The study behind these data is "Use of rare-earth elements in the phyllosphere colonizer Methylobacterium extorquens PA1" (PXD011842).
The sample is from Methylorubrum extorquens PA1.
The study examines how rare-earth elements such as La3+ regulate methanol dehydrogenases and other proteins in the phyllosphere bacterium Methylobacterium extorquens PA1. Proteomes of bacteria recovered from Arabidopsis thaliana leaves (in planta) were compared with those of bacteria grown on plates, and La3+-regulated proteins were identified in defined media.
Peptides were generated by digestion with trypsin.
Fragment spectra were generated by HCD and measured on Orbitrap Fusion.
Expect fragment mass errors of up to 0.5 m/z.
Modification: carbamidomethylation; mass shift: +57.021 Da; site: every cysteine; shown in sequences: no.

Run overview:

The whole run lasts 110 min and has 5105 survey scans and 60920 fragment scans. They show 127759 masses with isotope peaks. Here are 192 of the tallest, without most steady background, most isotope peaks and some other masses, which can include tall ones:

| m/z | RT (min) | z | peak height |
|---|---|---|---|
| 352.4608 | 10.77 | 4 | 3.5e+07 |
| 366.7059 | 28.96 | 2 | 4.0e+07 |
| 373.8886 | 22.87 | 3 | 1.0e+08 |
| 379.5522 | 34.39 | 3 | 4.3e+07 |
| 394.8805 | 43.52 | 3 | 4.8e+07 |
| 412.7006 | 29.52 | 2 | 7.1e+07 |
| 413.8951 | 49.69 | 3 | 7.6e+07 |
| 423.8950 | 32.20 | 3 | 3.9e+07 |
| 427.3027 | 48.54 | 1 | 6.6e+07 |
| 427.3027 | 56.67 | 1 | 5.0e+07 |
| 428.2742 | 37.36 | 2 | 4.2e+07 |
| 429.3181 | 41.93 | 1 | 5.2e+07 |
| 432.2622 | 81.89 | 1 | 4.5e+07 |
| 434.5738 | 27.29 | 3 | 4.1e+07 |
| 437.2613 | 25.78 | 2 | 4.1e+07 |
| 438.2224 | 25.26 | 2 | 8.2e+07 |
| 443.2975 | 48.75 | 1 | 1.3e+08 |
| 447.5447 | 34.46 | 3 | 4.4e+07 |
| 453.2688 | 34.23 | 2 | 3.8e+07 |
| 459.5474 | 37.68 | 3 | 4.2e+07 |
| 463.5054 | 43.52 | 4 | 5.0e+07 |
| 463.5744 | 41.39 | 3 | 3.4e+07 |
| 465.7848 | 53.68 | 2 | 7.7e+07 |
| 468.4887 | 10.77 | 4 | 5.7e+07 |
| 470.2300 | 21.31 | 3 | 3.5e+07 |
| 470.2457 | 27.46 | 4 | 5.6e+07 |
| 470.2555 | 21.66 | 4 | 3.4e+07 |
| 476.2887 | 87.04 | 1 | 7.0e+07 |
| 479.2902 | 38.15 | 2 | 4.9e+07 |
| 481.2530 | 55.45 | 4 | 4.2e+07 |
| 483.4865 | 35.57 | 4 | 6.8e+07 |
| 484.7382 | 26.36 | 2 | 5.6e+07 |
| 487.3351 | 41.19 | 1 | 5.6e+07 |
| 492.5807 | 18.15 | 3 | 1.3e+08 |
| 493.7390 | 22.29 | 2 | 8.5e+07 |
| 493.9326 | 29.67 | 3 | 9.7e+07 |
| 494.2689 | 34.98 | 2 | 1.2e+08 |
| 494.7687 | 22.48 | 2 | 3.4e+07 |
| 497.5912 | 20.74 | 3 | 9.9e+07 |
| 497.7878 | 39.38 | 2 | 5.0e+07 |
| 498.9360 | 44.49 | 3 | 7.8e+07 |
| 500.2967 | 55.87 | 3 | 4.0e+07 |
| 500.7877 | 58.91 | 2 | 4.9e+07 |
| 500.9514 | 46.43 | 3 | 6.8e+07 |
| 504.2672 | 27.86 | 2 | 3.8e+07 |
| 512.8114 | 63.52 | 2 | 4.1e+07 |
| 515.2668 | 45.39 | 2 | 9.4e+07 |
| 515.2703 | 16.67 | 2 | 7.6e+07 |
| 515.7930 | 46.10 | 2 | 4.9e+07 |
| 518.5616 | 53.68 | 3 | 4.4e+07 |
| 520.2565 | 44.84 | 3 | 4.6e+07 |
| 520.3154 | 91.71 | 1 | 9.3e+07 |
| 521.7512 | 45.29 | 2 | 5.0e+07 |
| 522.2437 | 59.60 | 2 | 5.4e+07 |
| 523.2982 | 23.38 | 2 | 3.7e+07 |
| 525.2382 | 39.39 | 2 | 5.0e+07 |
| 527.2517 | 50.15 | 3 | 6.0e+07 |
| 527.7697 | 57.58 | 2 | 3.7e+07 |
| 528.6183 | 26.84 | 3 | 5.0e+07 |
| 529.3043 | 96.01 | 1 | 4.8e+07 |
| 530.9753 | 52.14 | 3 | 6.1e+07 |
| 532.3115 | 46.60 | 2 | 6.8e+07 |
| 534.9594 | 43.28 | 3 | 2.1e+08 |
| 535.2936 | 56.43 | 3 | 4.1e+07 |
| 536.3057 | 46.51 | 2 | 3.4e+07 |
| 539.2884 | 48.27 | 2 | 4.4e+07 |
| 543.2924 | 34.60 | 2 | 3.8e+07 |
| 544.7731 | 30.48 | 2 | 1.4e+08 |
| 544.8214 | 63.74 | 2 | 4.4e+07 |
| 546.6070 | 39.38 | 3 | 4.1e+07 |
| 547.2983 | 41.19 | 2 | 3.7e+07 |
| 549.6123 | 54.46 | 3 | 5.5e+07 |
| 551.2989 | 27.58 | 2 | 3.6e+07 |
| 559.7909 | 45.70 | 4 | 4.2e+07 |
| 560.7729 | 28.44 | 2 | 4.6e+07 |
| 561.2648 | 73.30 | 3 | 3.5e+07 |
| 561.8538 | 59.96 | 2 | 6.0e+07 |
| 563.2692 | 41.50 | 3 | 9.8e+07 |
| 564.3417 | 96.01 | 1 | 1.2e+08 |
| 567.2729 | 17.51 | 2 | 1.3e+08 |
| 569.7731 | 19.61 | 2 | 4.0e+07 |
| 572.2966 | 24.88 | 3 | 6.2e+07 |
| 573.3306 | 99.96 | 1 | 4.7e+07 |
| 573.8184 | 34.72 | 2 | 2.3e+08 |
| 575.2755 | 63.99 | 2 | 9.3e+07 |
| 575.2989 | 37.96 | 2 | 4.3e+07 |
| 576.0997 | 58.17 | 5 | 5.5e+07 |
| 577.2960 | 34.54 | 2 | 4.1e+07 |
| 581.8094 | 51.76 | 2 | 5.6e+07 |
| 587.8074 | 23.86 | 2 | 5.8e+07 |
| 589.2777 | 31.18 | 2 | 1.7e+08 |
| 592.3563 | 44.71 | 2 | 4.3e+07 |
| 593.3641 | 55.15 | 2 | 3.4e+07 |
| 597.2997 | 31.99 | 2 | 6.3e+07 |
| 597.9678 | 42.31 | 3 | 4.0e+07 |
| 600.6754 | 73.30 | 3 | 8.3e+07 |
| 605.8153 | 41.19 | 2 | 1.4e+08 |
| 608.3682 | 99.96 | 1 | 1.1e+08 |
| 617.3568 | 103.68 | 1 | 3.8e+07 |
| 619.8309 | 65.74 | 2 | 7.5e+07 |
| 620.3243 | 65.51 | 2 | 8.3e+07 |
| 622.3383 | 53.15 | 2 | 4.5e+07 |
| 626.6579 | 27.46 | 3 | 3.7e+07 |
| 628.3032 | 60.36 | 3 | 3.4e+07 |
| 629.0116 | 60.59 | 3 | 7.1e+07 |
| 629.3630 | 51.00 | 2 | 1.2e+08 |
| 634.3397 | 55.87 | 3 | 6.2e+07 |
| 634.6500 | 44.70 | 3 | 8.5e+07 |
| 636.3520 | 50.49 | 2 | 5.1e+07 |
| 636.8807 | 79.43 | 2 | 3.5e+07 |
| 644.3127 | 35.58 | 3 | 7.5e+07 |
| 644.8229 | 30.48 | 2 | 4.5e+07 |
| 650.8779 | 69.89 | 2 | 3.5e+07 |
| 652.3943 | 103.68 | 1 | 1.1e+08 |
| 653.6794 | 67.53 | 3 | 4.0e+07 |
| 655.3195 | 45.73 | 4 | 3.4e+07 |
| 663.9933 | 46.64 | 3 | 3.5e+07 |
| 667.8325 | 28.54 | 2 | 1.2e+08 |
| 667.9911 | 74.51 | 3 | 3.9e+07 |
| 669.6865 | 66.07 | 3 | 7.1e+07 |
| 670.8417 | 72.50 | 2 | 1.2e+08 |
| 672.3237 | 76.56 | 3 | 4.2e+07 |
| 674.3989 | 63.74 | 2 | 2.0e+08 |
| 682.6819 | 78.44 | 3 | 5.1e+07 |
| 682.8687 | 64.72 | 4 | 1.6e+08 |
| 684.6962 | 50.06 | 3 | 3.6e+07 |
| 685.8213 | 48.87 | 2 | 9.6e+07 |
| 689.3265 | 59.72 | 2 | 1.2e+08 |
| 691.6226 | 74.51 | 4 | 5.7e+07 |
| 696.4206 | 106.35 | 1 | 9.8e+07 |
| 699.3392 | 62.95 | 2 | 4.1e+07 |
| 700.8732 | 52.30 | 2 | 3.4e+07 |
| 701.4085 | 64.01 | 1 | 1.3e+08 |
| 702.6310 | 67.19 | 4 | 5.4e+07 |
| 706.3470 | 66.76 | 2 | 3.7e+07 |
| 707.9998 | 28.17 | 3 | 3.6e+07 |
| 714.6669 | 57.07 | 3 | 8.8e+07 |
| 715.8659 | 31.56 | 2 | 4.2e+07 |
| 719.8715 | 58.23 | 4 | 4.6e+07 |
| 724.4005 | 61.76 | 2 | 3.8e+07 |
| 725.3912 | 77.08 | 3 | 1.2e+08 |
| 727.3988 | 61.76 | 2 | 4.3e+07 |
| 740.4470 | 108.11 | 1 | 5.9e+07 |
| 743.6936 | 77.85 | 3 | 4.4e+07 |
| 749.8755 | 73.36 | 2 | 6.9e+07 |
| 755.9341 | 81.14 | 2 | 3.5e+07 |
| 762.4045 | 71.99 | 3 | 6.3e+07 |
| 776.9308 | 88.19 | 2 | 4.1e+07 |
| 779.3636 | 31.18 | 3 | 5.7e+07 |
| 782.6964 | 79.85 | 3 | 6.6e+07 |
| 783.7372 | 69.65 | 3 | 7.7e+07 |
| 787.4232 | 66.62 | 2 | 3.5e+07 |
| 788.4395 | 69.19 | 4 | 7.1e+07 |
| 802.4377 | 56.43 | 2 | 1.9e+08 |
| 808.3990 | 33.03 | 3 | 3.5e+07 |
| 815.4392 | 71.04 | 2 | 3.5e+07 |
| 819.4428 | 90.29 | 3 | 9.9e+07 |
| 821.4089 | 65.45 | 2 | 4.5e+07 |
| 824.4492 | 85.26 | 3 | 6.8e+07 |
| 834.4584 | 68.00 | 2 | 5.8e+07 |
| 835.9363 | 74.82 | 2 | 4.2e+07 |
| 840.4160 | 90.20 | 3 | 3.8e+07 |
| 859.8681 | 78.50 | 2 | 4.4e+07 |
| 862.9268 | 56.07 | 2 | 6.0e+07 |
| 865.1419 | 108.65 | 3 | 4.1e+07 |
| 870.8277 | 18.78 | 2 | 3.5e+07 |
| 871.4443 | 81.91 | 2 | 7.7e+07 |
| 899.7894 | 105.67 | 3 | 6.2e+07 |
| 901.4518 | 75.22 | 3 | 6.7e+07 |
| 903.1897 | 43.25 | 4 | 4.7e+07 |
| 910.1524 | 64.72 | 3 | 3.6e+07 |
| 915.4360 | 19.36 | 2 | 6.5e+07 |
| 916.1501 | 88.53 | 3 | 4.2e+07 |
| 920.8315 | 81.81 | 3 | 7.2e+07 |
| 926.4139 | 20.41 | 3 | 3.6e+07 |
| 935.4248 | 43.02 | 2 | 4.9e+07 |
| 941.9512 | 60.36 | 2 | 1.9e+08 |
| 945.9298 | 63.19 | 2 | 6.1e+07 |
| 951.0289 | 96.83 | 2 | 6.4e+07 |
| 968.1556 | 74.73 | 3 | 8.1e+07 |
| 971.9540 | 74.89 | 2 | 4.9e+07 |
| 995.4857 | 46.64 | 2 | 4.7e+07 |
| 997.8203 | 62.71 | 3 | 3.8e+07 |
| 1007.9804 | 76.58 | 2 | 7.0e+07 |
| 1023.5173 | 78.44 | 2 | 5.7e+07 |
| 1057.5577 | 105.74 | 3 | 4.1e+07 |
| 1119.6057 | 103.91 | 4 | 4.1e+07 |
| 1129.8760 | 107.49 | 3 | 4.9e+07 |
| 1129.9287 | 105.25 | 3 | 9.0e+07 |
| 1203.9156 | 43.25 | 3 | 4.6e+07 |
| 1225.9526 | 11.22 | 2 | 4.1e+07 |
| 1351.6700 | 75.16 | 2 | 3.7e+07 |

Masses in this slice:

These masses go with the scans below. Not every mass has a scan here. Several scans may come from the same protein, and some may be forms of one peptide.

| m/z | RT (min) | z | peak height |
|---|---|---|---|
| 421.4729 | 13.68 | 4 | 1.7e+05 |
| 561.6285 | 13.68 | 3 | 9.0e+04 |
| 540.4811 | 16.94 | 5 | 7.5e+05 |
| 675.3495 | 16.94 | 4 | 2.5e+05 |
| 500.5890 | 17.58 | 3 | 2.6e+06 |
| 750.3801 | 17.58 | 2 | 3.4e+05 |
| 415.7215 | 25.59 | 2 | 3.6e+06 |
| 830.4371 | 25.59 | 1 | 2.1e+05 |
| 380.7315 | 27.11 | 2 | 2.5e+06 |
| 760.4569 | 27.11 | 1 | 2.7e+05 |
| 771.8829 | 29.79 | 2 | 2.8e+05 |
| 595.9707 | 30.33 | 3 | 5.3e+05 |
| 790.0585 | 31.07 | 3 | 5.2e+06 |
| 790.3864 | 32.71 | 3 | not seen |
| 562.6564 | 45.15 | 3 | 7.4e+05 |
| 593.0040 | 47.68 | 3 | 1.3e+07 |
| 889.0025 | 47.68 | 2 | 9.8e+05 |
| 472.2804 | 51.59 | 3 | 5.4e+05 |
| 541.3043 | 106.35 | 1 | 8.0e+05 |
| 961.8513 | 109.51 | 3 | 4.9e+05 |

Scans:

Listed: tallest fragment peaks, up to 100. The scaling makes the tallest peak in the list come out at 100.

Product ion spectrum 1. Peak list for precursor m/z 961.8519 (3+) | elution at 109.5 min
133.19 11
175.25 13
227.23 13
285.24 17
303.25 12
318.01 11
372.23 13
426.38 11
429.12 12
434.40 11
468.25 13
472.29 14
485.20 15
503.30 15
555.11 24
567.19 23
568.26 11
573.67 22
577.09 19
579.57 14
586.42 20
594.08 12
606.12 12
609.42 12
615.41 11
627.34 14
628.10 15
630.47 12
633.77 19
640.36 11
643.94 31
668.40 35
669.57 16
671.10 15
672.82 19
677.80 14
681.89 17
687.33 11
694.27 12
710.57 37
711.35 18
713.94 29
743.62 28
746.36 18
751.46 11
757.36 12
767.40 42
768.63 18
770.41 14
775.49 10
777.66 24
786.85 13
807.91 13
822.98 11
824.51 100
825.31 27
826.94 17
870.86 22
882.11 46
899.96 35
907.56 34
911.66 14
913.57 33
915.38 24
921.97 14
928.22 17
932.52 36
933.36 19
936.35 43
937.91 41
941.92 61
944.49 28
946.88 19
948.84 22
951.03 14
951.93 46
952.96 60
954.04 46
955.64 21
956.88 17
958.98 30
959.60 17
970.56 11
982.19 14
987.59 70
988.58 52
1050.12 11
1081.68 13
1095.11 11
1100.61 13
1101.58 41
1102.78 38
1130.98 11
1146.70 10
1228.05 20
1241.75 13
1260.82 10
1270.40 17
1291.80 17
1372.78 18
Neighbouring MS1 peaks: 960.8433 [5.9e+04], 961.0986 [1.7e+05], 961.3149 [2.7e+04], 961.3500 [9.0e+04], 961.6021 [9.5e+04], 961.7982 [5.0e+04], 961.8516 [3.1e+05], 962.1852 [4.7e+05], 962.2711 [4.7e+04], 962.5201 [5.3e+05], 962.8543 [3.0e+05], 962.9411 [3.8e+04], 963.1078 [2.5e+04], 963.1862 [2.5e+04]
Assignment: GGAGFGSVAASGLIGGLIGAGLLYGVTTYQR
ID confidence: fairly high
Other candidates: -
Source protein: Translation initiation factor 2 (TK0001_5588, A0A2N9AXV3, Methylorubrum extorquens)
Fragment matches: {"y1": 175.25, "y2": 303.25, "y4": 567.19, "y5": 668.40, "y6": 767.40, "y7": 824.51, "y8": 987.59, "y9": 1100.61, "b10": 775.49, "b16++": 630.47, "b17": 1372.78, "b18++": 743.62, "y2-H2O": 285.24, "y8-NH3": 970.56, "b5-H2O": 372.23, "b8-H2O": 615.41, "b10-H2O": 757.36, "y4 M+1": 568.26, "y5 M+1": 669.57, "y8 M+1": 988.58}

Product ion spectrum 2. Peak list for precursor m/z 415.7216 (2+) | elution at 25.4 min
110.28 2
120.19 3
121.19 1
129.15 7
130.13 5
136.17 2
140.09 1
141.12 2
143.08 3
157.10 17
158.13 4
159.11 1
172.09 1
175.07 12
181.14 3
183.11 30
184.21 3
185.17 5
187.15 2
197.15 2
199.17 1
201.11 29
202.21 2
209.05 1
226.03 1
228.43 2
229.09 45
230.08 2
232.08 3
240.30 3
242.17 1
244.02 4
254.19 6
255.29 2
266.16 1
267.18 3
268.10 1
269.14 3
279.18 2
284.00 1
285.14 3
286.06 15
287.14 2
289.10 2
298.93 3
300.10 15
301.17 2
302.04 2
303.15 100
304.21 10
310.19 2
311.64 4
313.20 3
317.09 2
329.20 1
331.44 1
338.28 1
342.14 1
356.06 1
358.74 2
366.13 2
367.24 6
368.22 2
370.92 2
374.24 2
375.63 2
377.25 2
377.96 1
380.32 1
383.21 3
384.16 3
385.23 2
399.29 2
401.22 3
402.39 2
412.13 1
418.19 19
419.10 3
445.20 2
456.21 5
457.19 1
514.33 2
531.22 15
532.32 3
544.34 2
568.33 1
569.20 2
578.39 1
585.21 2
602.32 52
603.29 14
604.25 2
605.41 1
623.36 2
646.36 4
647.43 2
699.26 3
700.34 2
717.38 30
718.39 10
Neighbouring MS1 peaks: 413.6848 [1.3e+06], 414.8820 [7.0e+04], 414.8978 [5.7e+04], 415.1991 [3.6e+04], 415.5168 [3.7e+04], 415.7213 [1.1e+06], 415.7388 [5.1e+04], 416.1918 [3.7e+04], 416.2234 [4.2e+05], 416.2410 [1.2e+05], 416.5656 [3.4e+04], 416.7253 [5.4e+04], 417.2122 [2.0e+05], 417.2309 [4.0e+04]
Assignment: LDALDQR
ID confidence: fairly high
Other candidates: -
Source protein: Translation initiation factor 2 (TK0001_5588, A0A2N9AXV3, Methylorubrum extorquens)
Fragment matches: {"y1": 175.07, "y2": 303.15, "y3": 418.19, "y4": 531.22, "y5": 602.32, "y6": 717.38, "b2": 229.09, "b3": 300.10, "y1-H2O": 157.10, "y2-H2O": 285.14, "y2-NH3": 286.06, "y3-NH3": 401.22, "y4-NH3": 514.33, "y6-H2O": 699.26, "a2": 201.11, "y3 M+1": 419.10, "y4 M+1": 532.32, "y5 M+1": 603.29, "y6 M+1": 718.39}

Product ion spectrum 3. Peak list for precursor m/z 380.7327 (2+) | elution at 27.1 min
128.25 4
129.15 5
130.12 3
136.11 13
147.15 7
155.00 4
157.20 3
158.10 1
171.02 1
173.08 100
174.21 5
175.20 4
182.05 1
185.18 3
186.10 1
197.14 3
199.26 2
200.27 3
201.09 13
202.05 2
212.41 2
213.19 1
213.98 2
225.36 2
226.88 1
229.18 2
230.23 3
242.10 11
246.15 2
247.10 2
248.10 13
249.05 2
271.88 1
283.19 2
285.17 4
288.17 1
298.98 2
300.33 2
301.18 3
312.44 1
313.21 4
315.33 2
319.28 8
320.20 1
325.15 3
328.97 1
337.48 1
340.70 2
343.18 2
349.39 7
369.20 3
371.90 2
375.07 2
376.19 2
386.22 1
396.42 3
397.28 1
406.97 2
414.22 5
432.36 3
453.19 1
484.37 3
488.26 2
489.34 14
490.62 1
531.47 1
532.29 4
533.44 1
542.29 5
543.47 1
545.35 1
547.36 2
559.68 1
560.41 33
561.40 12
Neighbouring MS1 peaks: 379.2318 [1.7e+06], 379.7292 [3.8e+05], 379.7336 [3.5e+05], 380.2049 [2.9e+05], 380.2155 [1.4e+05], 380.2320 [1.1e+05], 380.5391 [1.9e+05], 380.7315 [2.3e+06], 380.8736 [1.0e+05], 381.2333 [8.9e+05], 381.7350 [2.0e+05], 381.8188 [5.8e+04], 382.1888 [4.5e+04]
Assignment: SLAGLATK
ID confidence: high
Other candidates: -
Source protein: Translation initiation factor 2 (TK0001_5588, A0A2N9AXV3, Methylorubrum extorquens)
Fragment matches: {"y1": 147.15, "y2": 248.10, "y3": 319.28, "y4": 432.36, "y5": 489.34, "y6": 560.41, "b2": 201.09, "y1-H2O": 129.15, "y2-H2O": 230.23, "y6-H2O": 542.29, "a2": 173.08, "y6-H2O M+1": 543.47, "y6 M+1": 561.40}

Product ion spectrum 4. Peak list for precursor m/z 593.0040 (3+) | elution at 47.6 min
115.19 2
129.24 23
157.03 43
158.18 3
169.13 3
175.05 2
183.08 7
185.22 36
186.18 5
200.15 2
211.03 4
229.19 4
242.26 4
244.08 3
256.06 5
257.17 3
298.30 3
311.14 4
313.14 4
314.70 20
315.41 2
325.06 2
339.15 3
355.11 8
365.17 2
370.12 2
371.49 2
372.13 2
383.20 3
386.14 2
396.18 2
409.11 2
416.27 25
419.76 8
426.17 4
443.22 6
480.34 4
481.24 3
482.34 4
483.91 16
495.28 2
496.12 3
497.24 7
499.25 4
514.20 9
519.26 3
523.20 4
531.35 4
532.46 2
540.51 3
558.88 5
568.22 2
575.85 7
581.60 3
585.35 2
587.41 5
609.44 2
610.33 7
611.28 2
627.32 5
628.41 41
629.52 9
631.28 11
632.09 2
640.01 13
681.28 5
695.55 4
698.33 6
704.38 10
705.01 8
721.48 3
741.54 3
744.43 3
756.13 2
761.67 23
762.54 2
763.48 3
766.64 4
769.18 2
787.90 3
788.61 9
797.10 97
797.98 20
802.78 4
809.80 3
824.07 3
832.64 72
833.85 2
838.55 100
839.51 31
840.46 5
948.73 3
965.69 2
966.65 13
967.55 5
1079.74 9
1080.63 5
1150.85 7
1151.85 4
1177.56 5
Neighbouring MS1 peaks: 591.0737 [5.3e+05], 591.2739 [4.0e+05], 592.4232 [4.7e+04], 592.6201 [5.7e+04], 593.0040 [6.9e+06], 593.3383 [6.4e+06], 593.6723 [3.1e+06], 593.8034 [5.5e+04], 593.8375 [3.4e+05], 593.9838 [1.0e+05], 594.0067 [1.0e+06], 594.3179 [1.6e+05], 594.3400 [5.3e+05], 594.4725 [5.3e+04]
Assignment: LAANEQALKPLPDAVAR
ID confidence: high
Other candidates: -
Source protein: Translation initiation factor 2 (TK0001_5588, A0A2N9AXV3, Methylorubrum extorquens)
Fragment matches: {"y4": 416.27, "y5": 531.35, "y6": 628.41, "y7": 741.54, "y8": 838.55, "y8++": 419.76, "y9": 966.65, "y9++": 483.91, "y10": 1079.74, "y10++": 540.51, "y11": 1150.85, "y12++": 640.01, "y13++": 704.38, "y14++": 761.67, "y15++": 797.10, "y16++": 832.64, "b2": 185.22, "b5": 499.25, "b6": 627.32, "b7": 698.33, "y2-NH3": 229.19, "y1-H2O or a2": 157.03, "y12-H2O++ or y12-NH3++": 631.28, "y6 M+1": 629.52, "y8 M+1": 839.51, "y9 M+1": 967.55, "y10 M+1": 1080.63, "y11 M+1": 1151.85}

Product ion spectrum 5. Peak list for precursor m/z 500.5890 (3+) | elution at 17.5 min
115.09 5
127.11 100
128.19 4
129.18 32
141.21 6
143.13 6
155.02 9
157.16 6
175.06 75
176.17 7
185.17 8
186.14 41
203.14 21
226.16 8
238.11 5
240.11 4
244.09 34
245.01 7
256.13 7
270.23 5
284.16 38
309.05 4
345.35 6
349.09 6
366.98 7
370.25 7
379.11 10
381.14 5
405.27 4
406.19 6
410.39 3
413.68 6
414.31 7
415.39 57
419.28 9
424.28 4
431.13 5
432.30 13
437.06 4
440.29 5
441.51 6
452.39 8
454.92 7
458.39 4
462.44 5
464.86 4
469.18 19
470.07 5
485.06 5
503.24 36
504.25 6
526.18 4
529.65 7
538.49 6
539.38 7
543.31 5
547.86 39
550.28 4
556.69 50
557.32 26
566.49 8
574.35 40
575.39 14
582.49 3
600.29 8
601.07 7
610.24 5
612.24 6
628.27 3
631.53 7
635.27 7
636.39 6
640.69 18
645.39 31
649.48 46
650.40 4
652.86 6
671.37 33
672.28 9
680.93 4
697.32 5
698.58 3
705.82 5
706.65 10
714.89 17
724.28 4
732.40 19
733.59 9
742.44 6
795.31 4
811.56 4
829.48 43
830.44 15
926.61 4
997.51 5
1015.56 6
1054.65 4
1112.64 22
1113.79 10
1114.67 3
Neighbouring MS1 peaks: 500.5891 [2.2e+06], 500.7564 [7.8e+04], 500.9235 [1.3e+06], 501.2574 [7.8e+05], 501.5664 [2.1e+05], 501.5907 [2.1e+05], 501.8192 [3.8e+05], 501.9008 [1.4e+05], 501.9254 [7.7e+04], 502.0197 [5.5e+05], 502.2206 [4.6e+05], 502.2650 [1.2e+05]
Assignment: AMGKPGEPSAAASTPK
ID confidence: high
Other candidates: -
Source protein: Translation initiation factor 2 (TK0001_5588, A0A2N9AXV3, Methylorubrum extorquens)
Fragment matches: {"y2": 244.09, "y3": 345.35, "y4": 432.30, "y5": 503.24, "y6": 574.35, "y7": 645.39, "y8": 732.40, "y9": 829.48, "y9++": 415.39, "y11": 1015.56, "y12": 1112.64, "y12++": 556.69, "y14++": 649.48, "y15++": 714.89, "b2": 203.14, "b7": 671.37, "b10": 926.61, "b11": 997.51, "y1-H2O": 129.18, "y2-H2O": 226.16, "b2-H2O": 185.17, "b4-H2O": 370.25, "b9-H2O++": 419.28, "a2": 175.06, "y5 M+1": 504.25, "y6 M+1": 575.39, "b7 M+1": 672.28, "y8 M+1": 733.59, "y9 M+1": 830.44, "y12 M+1": 1113.79}

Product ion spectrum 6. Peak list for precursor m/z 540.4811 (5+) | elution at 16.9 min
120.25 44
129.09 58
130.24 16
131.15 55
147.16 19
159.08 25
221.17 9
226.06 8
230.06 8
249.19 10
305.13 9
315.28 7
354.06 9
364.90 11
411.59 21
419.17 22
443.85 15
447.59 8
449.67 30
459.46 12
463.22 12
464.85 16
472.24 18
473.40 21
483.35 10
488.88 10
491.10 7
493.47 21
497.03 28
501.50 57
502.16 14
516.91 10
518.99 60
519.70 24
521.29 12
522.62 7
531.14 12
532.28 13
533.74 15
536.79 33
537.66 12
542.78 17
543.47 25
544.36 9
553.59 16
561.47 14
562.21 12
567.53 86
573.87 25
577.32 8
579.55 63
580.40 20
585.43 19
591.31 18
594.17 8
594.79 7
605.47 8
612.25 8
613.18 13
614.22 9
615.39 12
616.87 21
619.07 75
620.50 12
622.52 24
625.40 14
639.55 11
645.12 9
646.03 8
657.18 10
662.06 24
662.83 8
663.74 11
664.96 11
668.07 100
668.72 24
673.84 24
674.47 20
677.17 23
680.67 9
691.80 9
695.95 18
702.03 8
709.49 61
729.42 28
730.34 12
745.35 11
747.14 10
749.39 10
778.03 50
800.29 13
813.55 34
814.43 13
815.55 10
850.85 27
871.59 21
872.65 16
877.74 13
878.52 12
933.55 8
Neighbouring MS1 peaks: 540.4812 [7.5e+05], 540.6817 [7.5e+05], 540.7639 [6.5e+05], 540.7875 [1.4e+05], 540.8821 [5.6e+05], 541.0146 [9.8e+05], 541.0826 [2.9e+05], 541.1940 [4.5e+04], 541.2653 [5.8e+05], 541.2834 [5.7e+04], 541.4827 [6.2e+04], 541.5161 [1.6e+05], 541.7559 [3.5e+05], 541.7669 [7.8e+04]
Assignment: RLSDAADAAKPGAKPDAGKESAGASASAK
ID confidence: high
Other candidates: -
Source protein: Translation initiation factor 2 (TK0001_5588, A0A2N9AXV3, Methylorubrum extorquens)
Fragment matches: {"y1": 147.16, "y3": 305.13, "y5": 463.22, "y7": 591.31, "y9": 749.39, "y14++": 625.40, "y15+++": 449.67, "y19+++": 567.53, "b4": 472.24, "b5": 543.47, "b7": 729.42, "b8": 800.29, "b9": 871.59, "b14++": 677.17, "b16+++": 522.62, "b14-H2O++": 668.07, "a1 or y1-H2O": 129.09, "b5 M+1": 544.36, "b7 M+1": 730.34}

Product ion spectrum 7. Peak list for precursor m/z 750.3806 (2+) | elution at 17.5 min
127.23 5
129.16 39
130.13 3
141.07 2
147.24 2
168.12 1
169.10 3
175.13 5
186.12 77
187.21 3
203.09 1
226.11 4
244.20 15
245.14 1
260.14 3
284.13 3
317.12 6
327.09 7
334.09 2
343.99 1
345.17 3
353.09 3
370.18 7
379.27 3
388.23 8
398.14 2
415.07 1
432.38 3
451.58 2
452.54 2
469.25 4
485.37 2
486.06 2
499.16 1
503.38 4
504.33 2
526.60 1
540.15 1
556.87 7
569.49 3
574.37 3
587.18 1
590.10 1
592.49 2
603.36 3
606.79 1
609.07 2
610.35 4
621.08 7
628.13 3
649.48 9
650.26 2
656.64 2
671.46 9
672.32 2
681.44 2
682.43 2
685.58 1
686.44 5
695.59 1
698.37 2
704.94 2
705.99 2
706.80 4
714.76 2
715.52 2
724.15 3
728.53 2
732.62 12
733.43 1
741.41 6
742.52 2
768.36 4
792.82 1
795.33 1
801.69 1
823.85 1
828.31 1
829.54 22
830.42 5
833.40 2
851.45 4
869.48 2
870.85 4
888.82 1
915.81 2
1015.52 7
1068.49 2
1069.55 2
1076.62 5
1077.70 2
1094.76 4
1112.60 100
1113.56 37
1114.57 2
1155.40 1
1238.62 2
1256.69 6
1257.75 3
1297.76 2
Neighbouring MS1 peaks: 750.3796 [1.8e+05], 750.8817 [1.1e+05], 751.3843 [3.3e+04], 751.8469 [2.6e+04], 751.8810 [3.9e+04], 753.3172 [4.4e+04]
Same neutral mass as scan 5, in a different charge state and at about the same time. The peaks in common include that scan's y5, y6, y8, y9, y11, y12, y12++ and y14++.
Assignment: AMGKPGEPSAAASTPK
ID confidence: high
Other candidates: -
Source protein: Translation initiation factor 2 (TK0001_5588, A0A2N9AXV3, Methylorubrum extorquens)
Fragment matches: {"y2": 244.20, "y3": 345.17, "y4": 432.38, "y5": 503.38, "y6": 574.37, "y8": 732.62, "y9": 829.54, "y11": 1015.52, "y12": 1112.60, "y12++": 556.87, "y13++": 621.08, "y14++": 649.48, "b3": 260.14, "b4": 388.23, "b7": 671.46, "b8": 768.36, "b12": 1068.49, "b14": 1256.69, "y1-H2O": 129.16, "y2-H2O": 226.11, "b4-H2O": 370.18, "a2": 175.13, "prec-H2O++": 741.41, "y5 M+1": 504.33, "b7 M+1": 672.32, "y8 M+1": 733.43, "y9 M+1": 830.42, "y12 M+1": 1113.56, "b14 M+1": 1257.75}

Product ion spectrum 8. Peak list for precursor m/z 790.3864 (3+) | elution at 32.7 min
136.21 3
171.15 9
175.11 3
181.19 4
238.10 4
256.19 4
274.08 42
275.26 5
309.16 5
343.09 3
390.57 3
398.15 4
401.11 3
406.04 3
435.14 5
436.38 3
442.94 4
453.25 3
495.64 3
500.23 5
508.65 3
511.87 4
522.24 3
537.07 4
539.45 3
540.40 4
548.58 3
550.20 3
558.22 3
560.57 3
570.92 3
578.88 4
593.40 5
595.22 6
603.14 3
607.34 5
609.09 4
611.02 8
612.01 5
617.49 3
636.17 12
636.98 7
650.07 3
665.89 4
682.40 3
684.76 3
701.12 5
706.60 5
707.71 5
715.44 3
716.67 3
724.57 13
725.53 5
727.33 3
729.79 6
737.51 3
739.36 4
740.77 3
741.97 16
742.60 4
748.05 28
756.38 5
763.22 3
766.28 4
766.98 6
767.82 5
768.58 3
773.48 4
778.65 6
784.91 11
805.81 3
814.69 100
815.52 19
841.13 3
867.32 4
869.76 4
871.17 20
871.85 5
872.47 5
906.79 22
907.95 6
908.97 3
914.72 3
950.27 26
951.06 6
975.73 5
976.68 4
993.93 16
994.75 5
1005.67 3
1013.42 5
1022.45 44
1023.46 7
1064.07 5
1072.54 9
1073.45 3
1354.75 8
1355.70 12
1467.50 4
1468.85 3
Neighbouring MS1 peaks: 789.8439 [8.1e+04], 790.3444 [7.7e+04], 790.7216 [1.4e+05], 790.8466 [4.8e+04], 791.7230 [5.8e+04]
Assignment: AGPTGSSALPGSN[+0.9840]AQGSSARPQDVR
ID confidence: low
Other candidates: AGPTGSSALPGSNAQGSSARPQ[+0.9840]DVR [low]; AGPTGSSALPGSNAQ[+0.9840]GSSARPQDVR [very low]
Source protein: a variant or close relative of Translation initiation factor 2 (TK0001_5588, A0A2N9AXV3, Methylorubrum extorquens)
Fragment matches for the leading candidate: {"y1": 175.11, "y2": 274.08, "y10": 1072.54, "y12++": 636.17, "y14++": 737.51, "y16++": 814.69, "y17++": 871.17, "y18++": 906.79, "y19++": 950.27, "y20++": 993.93, "y21++": 1022.45, "y23+++": 748.05, "b7": 558.22, "y10 M+1": 1073.45}

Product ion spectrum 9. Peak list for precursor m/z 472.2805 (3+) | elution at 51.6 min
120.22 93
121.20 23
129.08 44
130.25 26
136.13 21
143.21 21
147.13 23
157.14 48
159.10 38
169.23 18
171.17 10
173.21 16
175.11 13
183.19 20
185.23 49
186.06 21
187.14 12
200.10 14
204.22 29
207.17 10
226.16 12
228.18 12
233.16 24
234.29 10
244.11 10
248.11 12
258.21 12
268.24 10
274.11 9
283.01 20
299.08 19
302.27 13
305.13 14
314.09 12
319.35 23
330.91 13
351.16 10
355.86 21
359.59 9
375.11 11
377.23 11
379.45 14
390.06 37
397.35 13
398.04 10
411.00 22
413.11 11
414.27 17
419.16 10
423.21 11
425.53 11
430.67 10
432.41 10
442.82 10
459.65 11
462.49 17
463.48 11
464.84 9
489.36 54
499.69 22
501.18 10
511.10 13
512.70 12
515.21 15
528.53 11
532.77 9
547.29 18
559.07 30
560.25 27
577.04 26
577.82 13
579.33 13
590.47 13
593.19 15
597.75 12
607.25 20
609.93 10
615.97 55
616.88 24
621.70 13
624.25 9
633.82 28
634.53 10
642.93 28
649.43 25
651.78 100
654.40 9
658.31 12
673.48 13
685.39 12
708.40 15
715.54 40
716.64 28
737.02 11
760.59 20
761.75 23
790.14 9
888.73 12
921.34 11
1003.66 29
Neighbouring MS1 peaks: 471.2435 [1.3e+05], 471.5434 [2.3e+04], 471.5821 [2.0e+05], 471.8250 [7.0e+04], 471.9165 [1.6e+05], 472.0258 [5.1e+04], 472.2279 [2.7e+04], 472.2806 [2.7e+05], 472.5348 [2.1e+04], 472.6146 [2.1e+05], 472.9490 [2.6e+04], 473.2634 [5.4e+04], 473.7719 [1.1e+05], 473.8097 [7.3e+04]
Relative to scan 3, this peptide measures about 654.37 Da heavier. The peaks in common include that scan's y1, y3, y4 and y5.
Assignment: LANLDKSLAGLATK
ID confidence: high
Other candidates: -
Source protein: Translation initiation factor 2 (TK0001_5588, A0A2N9AXV3, Methylorubrum extorquens)
Fragment matches: {"y1": 147.13, "y3": 319.35, "y4": 432.41, "y5": 489.36, "y7": 673.48, "y8": 760.59, "y10": 1003.66, "y11++": 559.07, "y12++": 615.97, "y13++": 651.78, "b2": 185.23, "y1-H2O": 129.08, "y3-NH3": 302.27, "a2": 157.14}

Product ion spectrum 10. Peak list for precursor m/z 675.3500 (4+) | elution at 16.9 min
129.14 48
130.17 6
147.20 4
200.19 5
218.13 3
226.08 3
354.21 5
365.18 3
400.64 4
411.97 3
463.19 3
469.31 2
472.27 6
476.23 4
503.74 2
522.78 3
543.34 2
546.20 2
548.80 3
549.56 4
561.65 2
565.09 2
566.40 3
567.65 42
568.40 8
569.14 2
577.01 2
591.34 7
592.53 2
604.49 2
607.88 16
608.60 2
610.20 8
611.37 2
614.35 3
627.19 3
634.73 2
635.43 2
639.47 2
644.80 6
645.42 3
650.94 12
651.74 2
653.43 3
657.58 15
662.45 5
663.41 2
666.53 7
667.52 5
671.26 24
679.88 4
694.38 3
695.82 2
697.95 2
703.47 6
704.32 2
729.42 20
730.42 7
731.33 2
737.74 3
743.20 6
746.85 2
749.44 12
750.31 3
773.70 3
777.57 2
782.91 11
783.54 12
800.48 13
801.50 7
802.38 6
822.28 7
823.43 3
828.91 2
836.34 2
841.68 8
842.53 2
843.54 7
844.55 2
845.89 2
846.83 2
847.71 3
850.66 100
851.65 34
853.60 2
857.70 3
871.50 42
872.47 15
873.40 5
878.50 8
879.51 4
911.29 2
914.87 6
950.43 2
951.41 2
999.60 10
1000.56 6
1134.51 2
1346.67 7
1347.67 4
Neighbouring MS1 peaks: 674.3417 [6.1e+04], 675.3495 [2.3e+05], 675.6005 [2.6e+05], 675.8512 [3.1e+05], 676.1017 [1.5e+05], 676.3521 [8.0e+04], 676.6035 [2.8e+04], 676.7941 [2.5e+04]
The same neutral mass as scan 6, at another charge and at about the same time. Shared peaks include that scan's b5, b7, b8, b9, y1, y7, y9 and y19+++.
Assignment: RLSDAADAAKPGAKPDAGKESAGASASAK
ID confidence: high
Other candidates: -
Source protein: Translation initiation factor 2 (TK0001_5588, A0A2N9AXV3, Methylorubrum extorquens)
Fragment matches: {"y1": 147.20, "y2": 218.13, "y7": 591.34, "y8": 662.45, "y9": 749.44, "y10": 878.50, "y15": 1346.67, "y19++": 850.66, "y19+++": 567.65, "y22+++": 657.58, "b4": 472.27, "b5": 543.34, "b6": 614.35, "b7": 729.42, "b8": 800.48, "b9": 871.50, "b10": 999.60, "b16++": 782.91, "b19+++": 607.88, "b20+++": 650.94, "y2-H2O": 200.19, "y8-NH3": 645.42, "y19-H2O++": 841.68, "a1 or y1-H2O": 129.14, "prec-H2O++++": 671.26, "y7 M+1": 592.53, "y8 M+1": 663.41, "b7 M+1": 730.42, "y9 M+1": 750.31, "b8 M+1": 801.50, "b9 M+1": 872.47, "y10 M+1": 879.51, "b10 M+1": 1000.56, "y15 M+1": 1347.67}

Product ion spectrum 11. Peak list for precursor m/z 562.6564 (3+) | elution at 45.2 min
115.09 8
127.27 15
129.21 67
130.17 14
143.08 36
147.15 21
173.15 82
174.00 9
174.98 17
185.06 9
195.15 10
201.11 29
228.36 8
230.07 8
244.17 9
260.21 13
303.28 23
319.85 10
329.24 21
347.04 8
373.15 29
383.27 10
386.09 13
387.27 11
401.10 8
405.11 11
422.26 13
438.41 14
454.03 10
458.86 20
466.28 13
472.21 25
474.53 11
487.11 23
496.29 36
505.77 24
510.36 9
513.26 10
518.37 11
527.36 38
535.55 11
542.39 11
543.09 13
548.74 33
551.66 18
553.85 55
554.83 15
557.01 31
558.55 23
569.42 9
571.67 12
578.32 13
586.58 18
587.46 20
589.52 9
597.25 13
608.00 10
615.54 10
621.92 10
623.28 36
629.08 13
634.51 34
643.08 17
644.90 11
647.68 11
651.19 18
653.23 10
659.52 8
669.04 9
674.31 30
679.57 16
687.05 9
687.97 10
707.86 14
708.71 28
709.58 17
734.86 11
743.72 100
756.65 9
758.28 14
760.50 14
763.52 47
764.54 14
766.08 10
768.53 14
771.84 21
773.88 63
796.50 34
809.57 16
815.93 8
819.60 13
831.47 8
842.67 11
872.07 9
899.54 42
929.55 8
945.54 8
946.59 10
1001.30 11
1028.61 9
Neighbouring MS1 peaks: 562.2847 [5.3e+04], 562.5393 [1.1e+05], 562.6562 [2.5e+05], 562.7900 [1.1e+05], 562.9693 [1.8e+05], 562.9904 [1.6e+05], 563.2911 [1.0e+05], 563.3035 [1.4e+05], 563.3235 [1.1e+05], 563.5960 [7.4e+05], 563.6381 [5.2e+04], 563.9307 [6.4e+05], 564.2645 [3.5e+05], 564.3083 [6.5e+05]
Assignment: SLAGLATKDAVAGLDKR
ID confidence: high
Other candidates: -
Source protein: Translation initiation factor 2 (TK0001_5588, A0A2N9AXV3, Methylorubrum extorquens)
Fragment matches: {"y1": 174.98, "y2": 303.28, "y6": 659.52, "y7": 758.28, "y11++": 587.46, "y12++": 623.28, "y13++": 679.57, "y14++": 707.86, "y15++": 743.72, "y15+++": 496.29, "b2": 201.11, "b4": 329.24, "b6": 513.26, "b16++": 756.65, "a2": 173.15, "a3": 244.17, "b13++ or y11-H2O++": 578.32, "prec-H2O+++": 557.01}

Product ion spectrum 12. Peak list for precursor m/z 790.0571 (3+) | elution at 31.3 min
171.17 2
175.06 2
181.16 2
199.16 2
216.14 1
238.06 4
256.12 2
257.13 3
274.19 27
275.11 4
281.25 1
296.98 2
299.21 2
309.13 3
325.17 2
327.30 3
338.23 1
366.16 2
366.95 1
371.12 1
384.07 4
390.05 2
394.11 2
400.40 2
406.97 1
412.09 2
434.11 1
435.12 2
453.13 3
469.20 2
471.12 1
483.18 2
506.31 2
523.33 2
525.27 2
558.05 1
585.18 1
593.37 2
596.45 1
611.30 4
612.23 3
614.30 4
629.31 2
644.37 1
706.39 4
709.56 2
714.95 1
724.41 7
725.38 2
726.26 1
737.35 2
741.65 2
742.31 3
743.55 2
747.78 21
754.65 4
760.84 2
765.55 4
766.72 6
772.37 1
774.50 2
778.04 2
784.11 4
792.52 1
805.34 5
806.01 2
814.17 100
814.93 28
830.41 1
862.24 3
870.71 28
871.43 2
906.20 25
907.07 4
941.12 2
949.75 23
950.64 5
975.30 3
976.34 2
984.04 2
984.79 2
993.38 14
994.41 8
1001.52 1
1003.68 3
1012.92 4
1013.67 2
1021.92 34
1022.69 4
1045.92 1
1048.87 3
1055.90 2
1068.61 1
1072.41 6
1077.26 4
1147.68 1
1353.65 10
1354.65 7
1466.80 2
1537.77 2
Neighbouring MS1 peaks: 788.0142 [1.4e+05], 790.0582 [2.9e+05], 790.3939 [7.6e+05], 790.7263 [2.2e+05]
Assignment: AGPTGSSALPGSNAQGSSARPQDVR
ID confidence: high
Other candidates: -
Source protein: a variant or close relative of Translation initiation factor 2 (TK0001_5588, A0A2N9AXV3, Methylorubrum extorquens)
Fragment matches: {"y2": 274.19, "y5": 614.30, "y15++": 765.55, "y16++": 814.17, "y17++": 870.71, "y18++": 906.20, "y19++": 949.75, "y20++": 993.38, "y21++": 1021.92, "y23+++": 747.78, "b5": 384.07, "b8": 629.31, "b9": 742.31, "b16": 1353.65, "y2-NH3": 257.13, "y20-H2O++": 984.04, "b4-H2O": 309.13, "b5-H2O": 366.16, "b6-H2O": 453.13, "b8-H2O": 611.30, "b9-H2O": 724.41, "b9-H2O M+1": 725.38, "b16 M+1": 1354.65}

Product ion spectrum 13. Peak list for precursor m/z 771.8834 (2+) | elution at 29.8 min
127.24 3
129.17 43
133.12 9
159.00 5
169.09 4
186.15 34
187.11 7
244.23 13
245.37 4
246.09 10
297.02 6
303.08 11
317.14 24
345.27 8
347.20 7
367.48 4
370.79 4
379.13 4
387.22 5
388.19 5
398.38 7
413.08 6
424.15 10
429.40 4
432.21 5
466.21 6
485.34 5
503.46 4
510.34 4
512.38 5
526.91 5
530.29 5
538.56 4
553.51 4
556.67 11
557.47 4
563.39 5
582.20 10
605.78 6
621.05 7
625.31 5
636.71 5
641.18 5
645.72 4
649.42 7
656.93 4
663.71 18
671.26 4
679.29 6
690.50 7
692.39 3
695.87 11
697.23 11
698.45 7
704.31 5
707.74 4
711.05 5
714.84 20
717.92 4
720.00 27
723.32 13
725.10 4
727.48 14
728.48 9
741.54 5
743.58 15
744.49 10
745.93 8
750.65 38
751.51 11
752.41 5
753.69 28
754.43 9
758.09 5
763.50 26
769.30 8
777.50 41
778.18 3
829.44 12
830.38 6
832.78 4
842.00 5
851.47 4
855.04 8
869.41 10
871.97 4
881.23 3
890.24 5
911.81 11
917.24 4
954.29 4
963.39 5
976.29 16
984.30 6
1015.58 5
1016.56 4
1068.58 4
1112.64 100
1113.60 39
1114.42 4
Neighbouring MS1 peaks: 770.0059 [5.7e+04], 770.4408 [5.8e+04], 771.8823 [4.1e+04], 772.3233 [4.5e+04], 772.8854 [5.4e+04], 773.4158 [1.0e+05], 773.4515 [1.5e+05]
Relative to scan 7, the neutral mass is about 43.01 Da heavier. Recurring here: that scan's y2, y3, y4, y5, y9, y11 and y12. Shifted by that mass: that scan's b3 to 303.08.
Assignment: [+43.0058]-AMGKPGEPSAAASTPK
ID confidence: fairly high
Other candidates: -
Source protein: Translation initiation factor 2 (TK0001_5588, A0A2N9AXV3, Methylorubrum extorquens)
Fragment matches: {"y2": 244.23, "y3": 345.27, "y4": 432.21, "y5": 503.46, "y9": 829.44, "y11": 1015.58, "y12": 1112.64, "y15++": 714.84, "b2": 246.09, "b3": 303.08, "y1-H2O": 129.17, "b5-H2O": 510.34, "b7-NH3": 697.23, "y9 M+1": 830.38, "y11 M+1": 1016.56, "y12 M+1": 1113.60}

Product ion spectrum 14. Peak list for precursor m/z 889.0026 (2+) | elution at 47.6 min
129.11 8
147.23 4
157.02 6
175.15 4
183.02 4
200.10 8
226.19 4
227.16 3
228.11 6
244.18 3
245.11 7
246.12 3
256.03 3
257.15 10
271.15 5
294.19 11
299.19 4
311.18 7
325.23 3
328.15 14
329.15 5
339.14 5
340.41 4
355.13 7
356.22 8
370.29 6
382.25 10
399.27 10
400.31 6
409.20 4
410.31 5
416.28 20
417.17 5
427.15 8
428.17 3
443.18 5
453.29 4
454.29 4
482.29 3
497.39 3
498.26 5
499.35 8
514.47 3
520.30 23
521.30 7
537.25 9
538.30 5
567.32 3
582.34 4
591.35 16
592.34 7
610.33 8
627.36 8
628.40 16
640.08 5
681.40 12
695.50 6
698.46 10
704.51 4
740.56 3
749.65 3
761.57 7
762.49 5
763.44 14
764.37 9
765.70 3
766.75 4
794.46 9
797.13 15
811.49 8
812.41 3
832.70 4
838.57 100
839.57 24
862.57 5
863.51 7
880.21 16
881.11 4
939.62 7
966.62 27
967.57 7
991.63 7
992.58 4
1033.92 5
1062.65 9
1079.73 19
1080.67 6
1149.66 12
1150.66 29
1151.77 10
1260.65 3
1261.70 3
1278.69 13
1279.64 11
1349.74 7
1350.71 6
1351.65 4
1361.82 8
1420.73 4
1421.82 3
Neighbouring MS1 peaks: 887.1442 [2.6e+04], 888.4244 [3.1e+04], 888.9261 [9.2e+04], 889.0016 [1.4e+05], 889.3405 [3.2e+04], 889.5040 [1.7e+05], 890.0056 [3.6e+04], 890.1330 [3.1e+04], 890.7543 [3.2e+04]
Same neutral mass as scan 4, at another charge and at about the same time. The peaks in common include scan 4's y4, y6, y8, y9, y10, y11, y13++ and y15++.
Assignment: LAANEQALKPLPDAVAR
ID confidence: high
Other candidates: -
Source protein: Translation initiation factor 2 (TK0001_5588, A0A2N9AXV3, Methylorubrum extorquens)
Fragment matches: {"y1": 175.15, "y4": 416.28, "y6": 628.40, "y8": 838.57, "y9": 966.62, "y10": 1079.73, "y11": 1150.66, "y12": 1278.69, "y13++": 704.51, "y15++": 797.13, "b4": 370.29, "b5": 499.35, "b6": 627.36, "b7": 698.46, "b8": 811.49, "b9": 939.62, "b11": 1149.66, "b13": 1361.82, "y3-NH3": 328.15, "y4-NH3": 399.27, "y10-NH3": 1062.65, "b5-NH3": 482.29, "b7-NH3": 681.40, "b8-NH3": 794.46, "prec-H2O++": 880.21, "y4 M+1": 417.17, "b8 M+1": 812.41, "y8 M+1": 839.57, "y9 M+1": 967.57, "y10 M+1": 1080.67, "y11 M+1": 1151.77, "y12 M+1": 1279.64}

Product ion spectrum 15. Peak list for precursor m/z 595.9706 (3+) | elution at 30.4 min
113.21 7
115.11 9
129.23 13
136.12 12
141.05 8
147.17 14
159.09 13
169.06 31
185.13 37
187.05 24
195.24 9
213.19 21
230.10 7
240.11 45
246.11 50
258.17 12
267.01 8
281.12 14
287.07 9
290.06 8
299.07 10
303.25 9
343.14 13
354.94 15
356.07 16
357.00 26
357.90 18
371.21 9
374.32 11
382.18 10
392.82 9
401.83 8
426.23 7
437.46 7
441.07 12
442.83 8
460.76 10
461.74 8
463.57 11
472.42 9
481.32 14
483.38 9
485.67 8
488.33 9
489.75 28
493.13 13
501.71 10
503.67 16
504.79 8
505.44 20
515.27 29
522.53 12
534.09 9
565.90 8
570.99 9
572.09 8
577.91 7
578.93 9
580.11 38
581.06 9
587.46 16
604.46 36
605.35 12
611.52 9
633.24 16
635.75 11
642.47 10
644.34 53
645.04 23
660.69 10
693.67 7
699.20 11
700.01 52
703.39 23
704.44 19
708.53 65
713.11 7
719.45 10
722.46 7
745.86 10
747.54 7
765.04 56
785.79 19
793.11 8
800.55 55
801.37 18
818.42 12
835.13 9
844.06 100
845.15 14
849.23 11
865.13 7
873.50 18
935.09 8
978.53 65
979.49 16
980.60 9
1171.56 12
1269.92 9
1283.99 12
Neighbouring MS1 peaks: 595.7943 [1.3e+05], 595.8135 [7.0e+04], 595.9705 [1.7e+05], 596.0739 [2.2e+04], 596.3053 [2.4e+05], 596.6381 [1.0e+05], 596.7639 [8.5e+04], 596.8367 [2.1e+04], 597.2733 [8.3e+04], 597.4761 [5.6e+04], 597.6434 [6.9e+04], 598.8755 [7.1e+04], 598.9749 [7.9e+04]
Assignment: VSALQEEPGRDGTAEVK
ID confidence: high
Other candidates: -
Source protein: Translation initiation factor 2 (TK0001_5588, A0A2N9AXV3, Methylorubrum extorquens)
Fragment matches: {"y1": 147.17, "y2": 246.11, "y6": 604.46, "y7": 719.45, "y10++": 515.27, "y11++": 580.11, "y12++": 644.34, "y13++": 708.53, "y14++": 765.04, "y15++": 800.55, "y16++": 844.06, "b2": 187.05, "b3": 258.17, "b4": 371.21, "b2-H2O": 169.06, "b3-H2O": 240.11, "b5-H2O": 481.32, "a2": 159.09, "a3": 230.10, "b10++ or y15+++": 534.09, "y6 M+1": 605.35}

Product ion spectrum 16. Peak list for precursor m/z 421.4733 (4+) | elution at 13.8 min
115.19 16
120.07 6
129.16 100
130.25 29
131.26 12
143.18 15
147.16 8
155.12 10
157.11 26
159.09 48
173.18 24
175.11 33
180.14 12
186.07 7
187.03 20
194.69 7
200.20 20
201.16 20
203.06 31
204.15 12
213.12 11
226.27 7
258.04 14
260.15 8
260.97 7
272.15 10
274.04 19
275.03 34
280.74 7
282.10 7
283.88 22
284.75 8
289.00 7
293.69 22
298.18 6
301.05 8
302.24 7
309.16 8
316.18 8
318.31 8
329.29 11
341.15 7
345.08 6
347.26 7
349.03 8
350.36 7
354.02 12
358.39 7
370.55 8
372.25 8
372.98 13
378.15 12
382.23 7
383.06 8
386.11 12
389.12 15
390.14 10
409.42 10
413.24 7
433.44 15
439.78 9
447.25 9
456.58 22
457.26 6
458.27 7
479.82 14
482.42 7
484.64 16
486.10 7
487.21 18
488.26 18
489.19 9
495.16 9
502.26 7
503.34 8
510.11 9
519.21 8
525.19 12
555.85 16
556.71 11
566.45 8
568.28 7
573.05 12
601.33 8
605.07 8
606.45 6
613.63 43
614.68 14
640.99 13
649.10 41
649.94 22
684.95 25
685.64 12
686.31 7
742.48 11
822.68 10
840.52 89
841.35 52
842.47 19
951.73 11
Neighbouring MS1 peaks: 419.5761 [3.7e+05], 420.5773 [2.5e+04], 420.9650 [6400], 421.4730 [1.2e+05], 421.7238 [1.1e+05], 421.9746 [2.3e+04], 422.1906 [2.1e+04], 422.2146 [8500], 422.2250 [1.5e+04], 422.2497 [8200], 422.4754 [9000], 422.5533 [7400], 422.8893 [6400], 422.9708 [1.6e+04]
Assignment: LSDAADAAKPGAKPDAGK
ID confidence: high
Other candidates: -
Source protein: Translation initiation factor 2 (TK0001_5588, A0A2N9AXV3, Methylorubrum extorquens)
Fragment matches: {"y1": 147.16, "y3": 275.03, "y5": 487.21, "y7": 686.31, "y9": 840.52, "y10++": 484.64, "y12++": 555.85, "y13++": 613.63, "y14++": 649.10, "y16+++": 495.16, "b2": 201.16, "b3": 316.18, "b5": 458.27, "b6": 573.05, "y1-H2O": 129.16, "b3-H2O": 298.18, "a2": 173.18, "y9 M+1": 841.35}

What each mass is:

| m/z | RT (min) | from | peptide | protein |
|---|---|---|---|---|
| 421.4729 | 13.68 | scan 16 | LSDAADAAKPGAKPDAGK | Translation initiation factor 2 (A0A2N9AXV3) |
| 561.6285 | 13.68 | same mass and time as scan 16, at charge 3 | LSDAADAAKPGAKPDAGK | Translation initiation factor 2 (A0A2N9AXV3) |
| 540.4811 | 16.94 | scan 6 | RLSDAADAAKPGAKPDAGKESAGASASAK | Translation initiation factor 2 (A0A2N9AXV3) |
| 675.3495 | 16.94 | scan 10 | RLSDAADAAKPGAKPDAGKESAGASASAK | Translation initiation factor 2 (A0A2N9AXV3) |
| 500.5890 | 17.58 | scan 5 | AMGKPGEPSAAASTPK | Translation initiation factor 2 (A0A2N9AXV3) |
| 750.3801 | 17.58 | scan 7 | AMGKPGEPSAAASTPK | Translation initiation factor 2 (A0A2N9AXV3) |
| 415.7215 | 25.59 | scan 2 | LDALDQR | Translation initiation factor 2 (A0A2N9AXV3) |
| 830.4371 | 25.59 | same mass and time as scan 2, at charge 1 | LDALDQR | Translation initiation factor 2 (A0A2N9AXV3) |
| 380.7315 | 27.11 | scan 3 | SLAGLATK | Translation initiation factor 2 (A0A2N9AXV3) |
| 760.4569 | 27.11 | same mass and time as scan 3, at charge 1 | SLAGLATK | Translation initiation factor 2 (A0A2N9AXV3) |
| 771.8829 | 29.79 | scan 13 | [+43.0058]-AMGKPGEPSAAASTPK | Translation initiation factor 2 (A0A2N9AXV3) |
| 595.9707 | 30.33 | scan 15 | VSALQEEPGRDGTAEVK | Translation initiation factor 2 (A0A2N9AXV3) |
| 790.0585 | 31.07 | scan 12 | AGPTGSSALPGSNAQGSSARPQDVR | a variant or close relative of Translation initiation factor 2 (A0A2N9AXV3) |
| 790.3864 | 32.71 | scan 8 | AGPTGSSALPGSN[+0.9840]AQGSSARPQDVR (site uncertain) | a variant or close relative of Translation initiation factor 2 (A0A2N9AXV3) |
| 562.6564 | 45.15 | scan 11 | SLAGLATKDAVAGLDKR | Translation initiation factor 2 (A0A2N9AXV3) |
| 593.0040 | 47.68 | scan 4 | LAANEQALKPLPDAVAR | Translation initiation factor 2 (A0A2N9AXV3) |
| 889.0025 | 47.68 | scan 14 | LAANEQALKPLPDAVAR | Translation initiation factor 2 (A0A2N9AXV3) |
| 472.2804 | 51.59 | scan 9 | LANLDKSLAGLATK | Translation initiation factor 2 (A0A2N9AXV3) |
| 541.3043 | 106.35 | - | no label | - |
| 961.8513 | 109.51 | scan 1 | GGAGFGSVAASGLIGGLIGAGLLYGVTTYQR | Translation initiation factor 2 (A0A2N9AXV3) |

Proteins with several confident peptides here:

- Scans 1, 2, 3, 4, 5, 6, 7, 8, 9, 10, 11, 12, 13, 14, 15 and 16: 11 peptides of Translation initiation factor 2 (TK0001_5588, A0A2N9AXV3, Methylorubrum extorquens) or of its close relatives.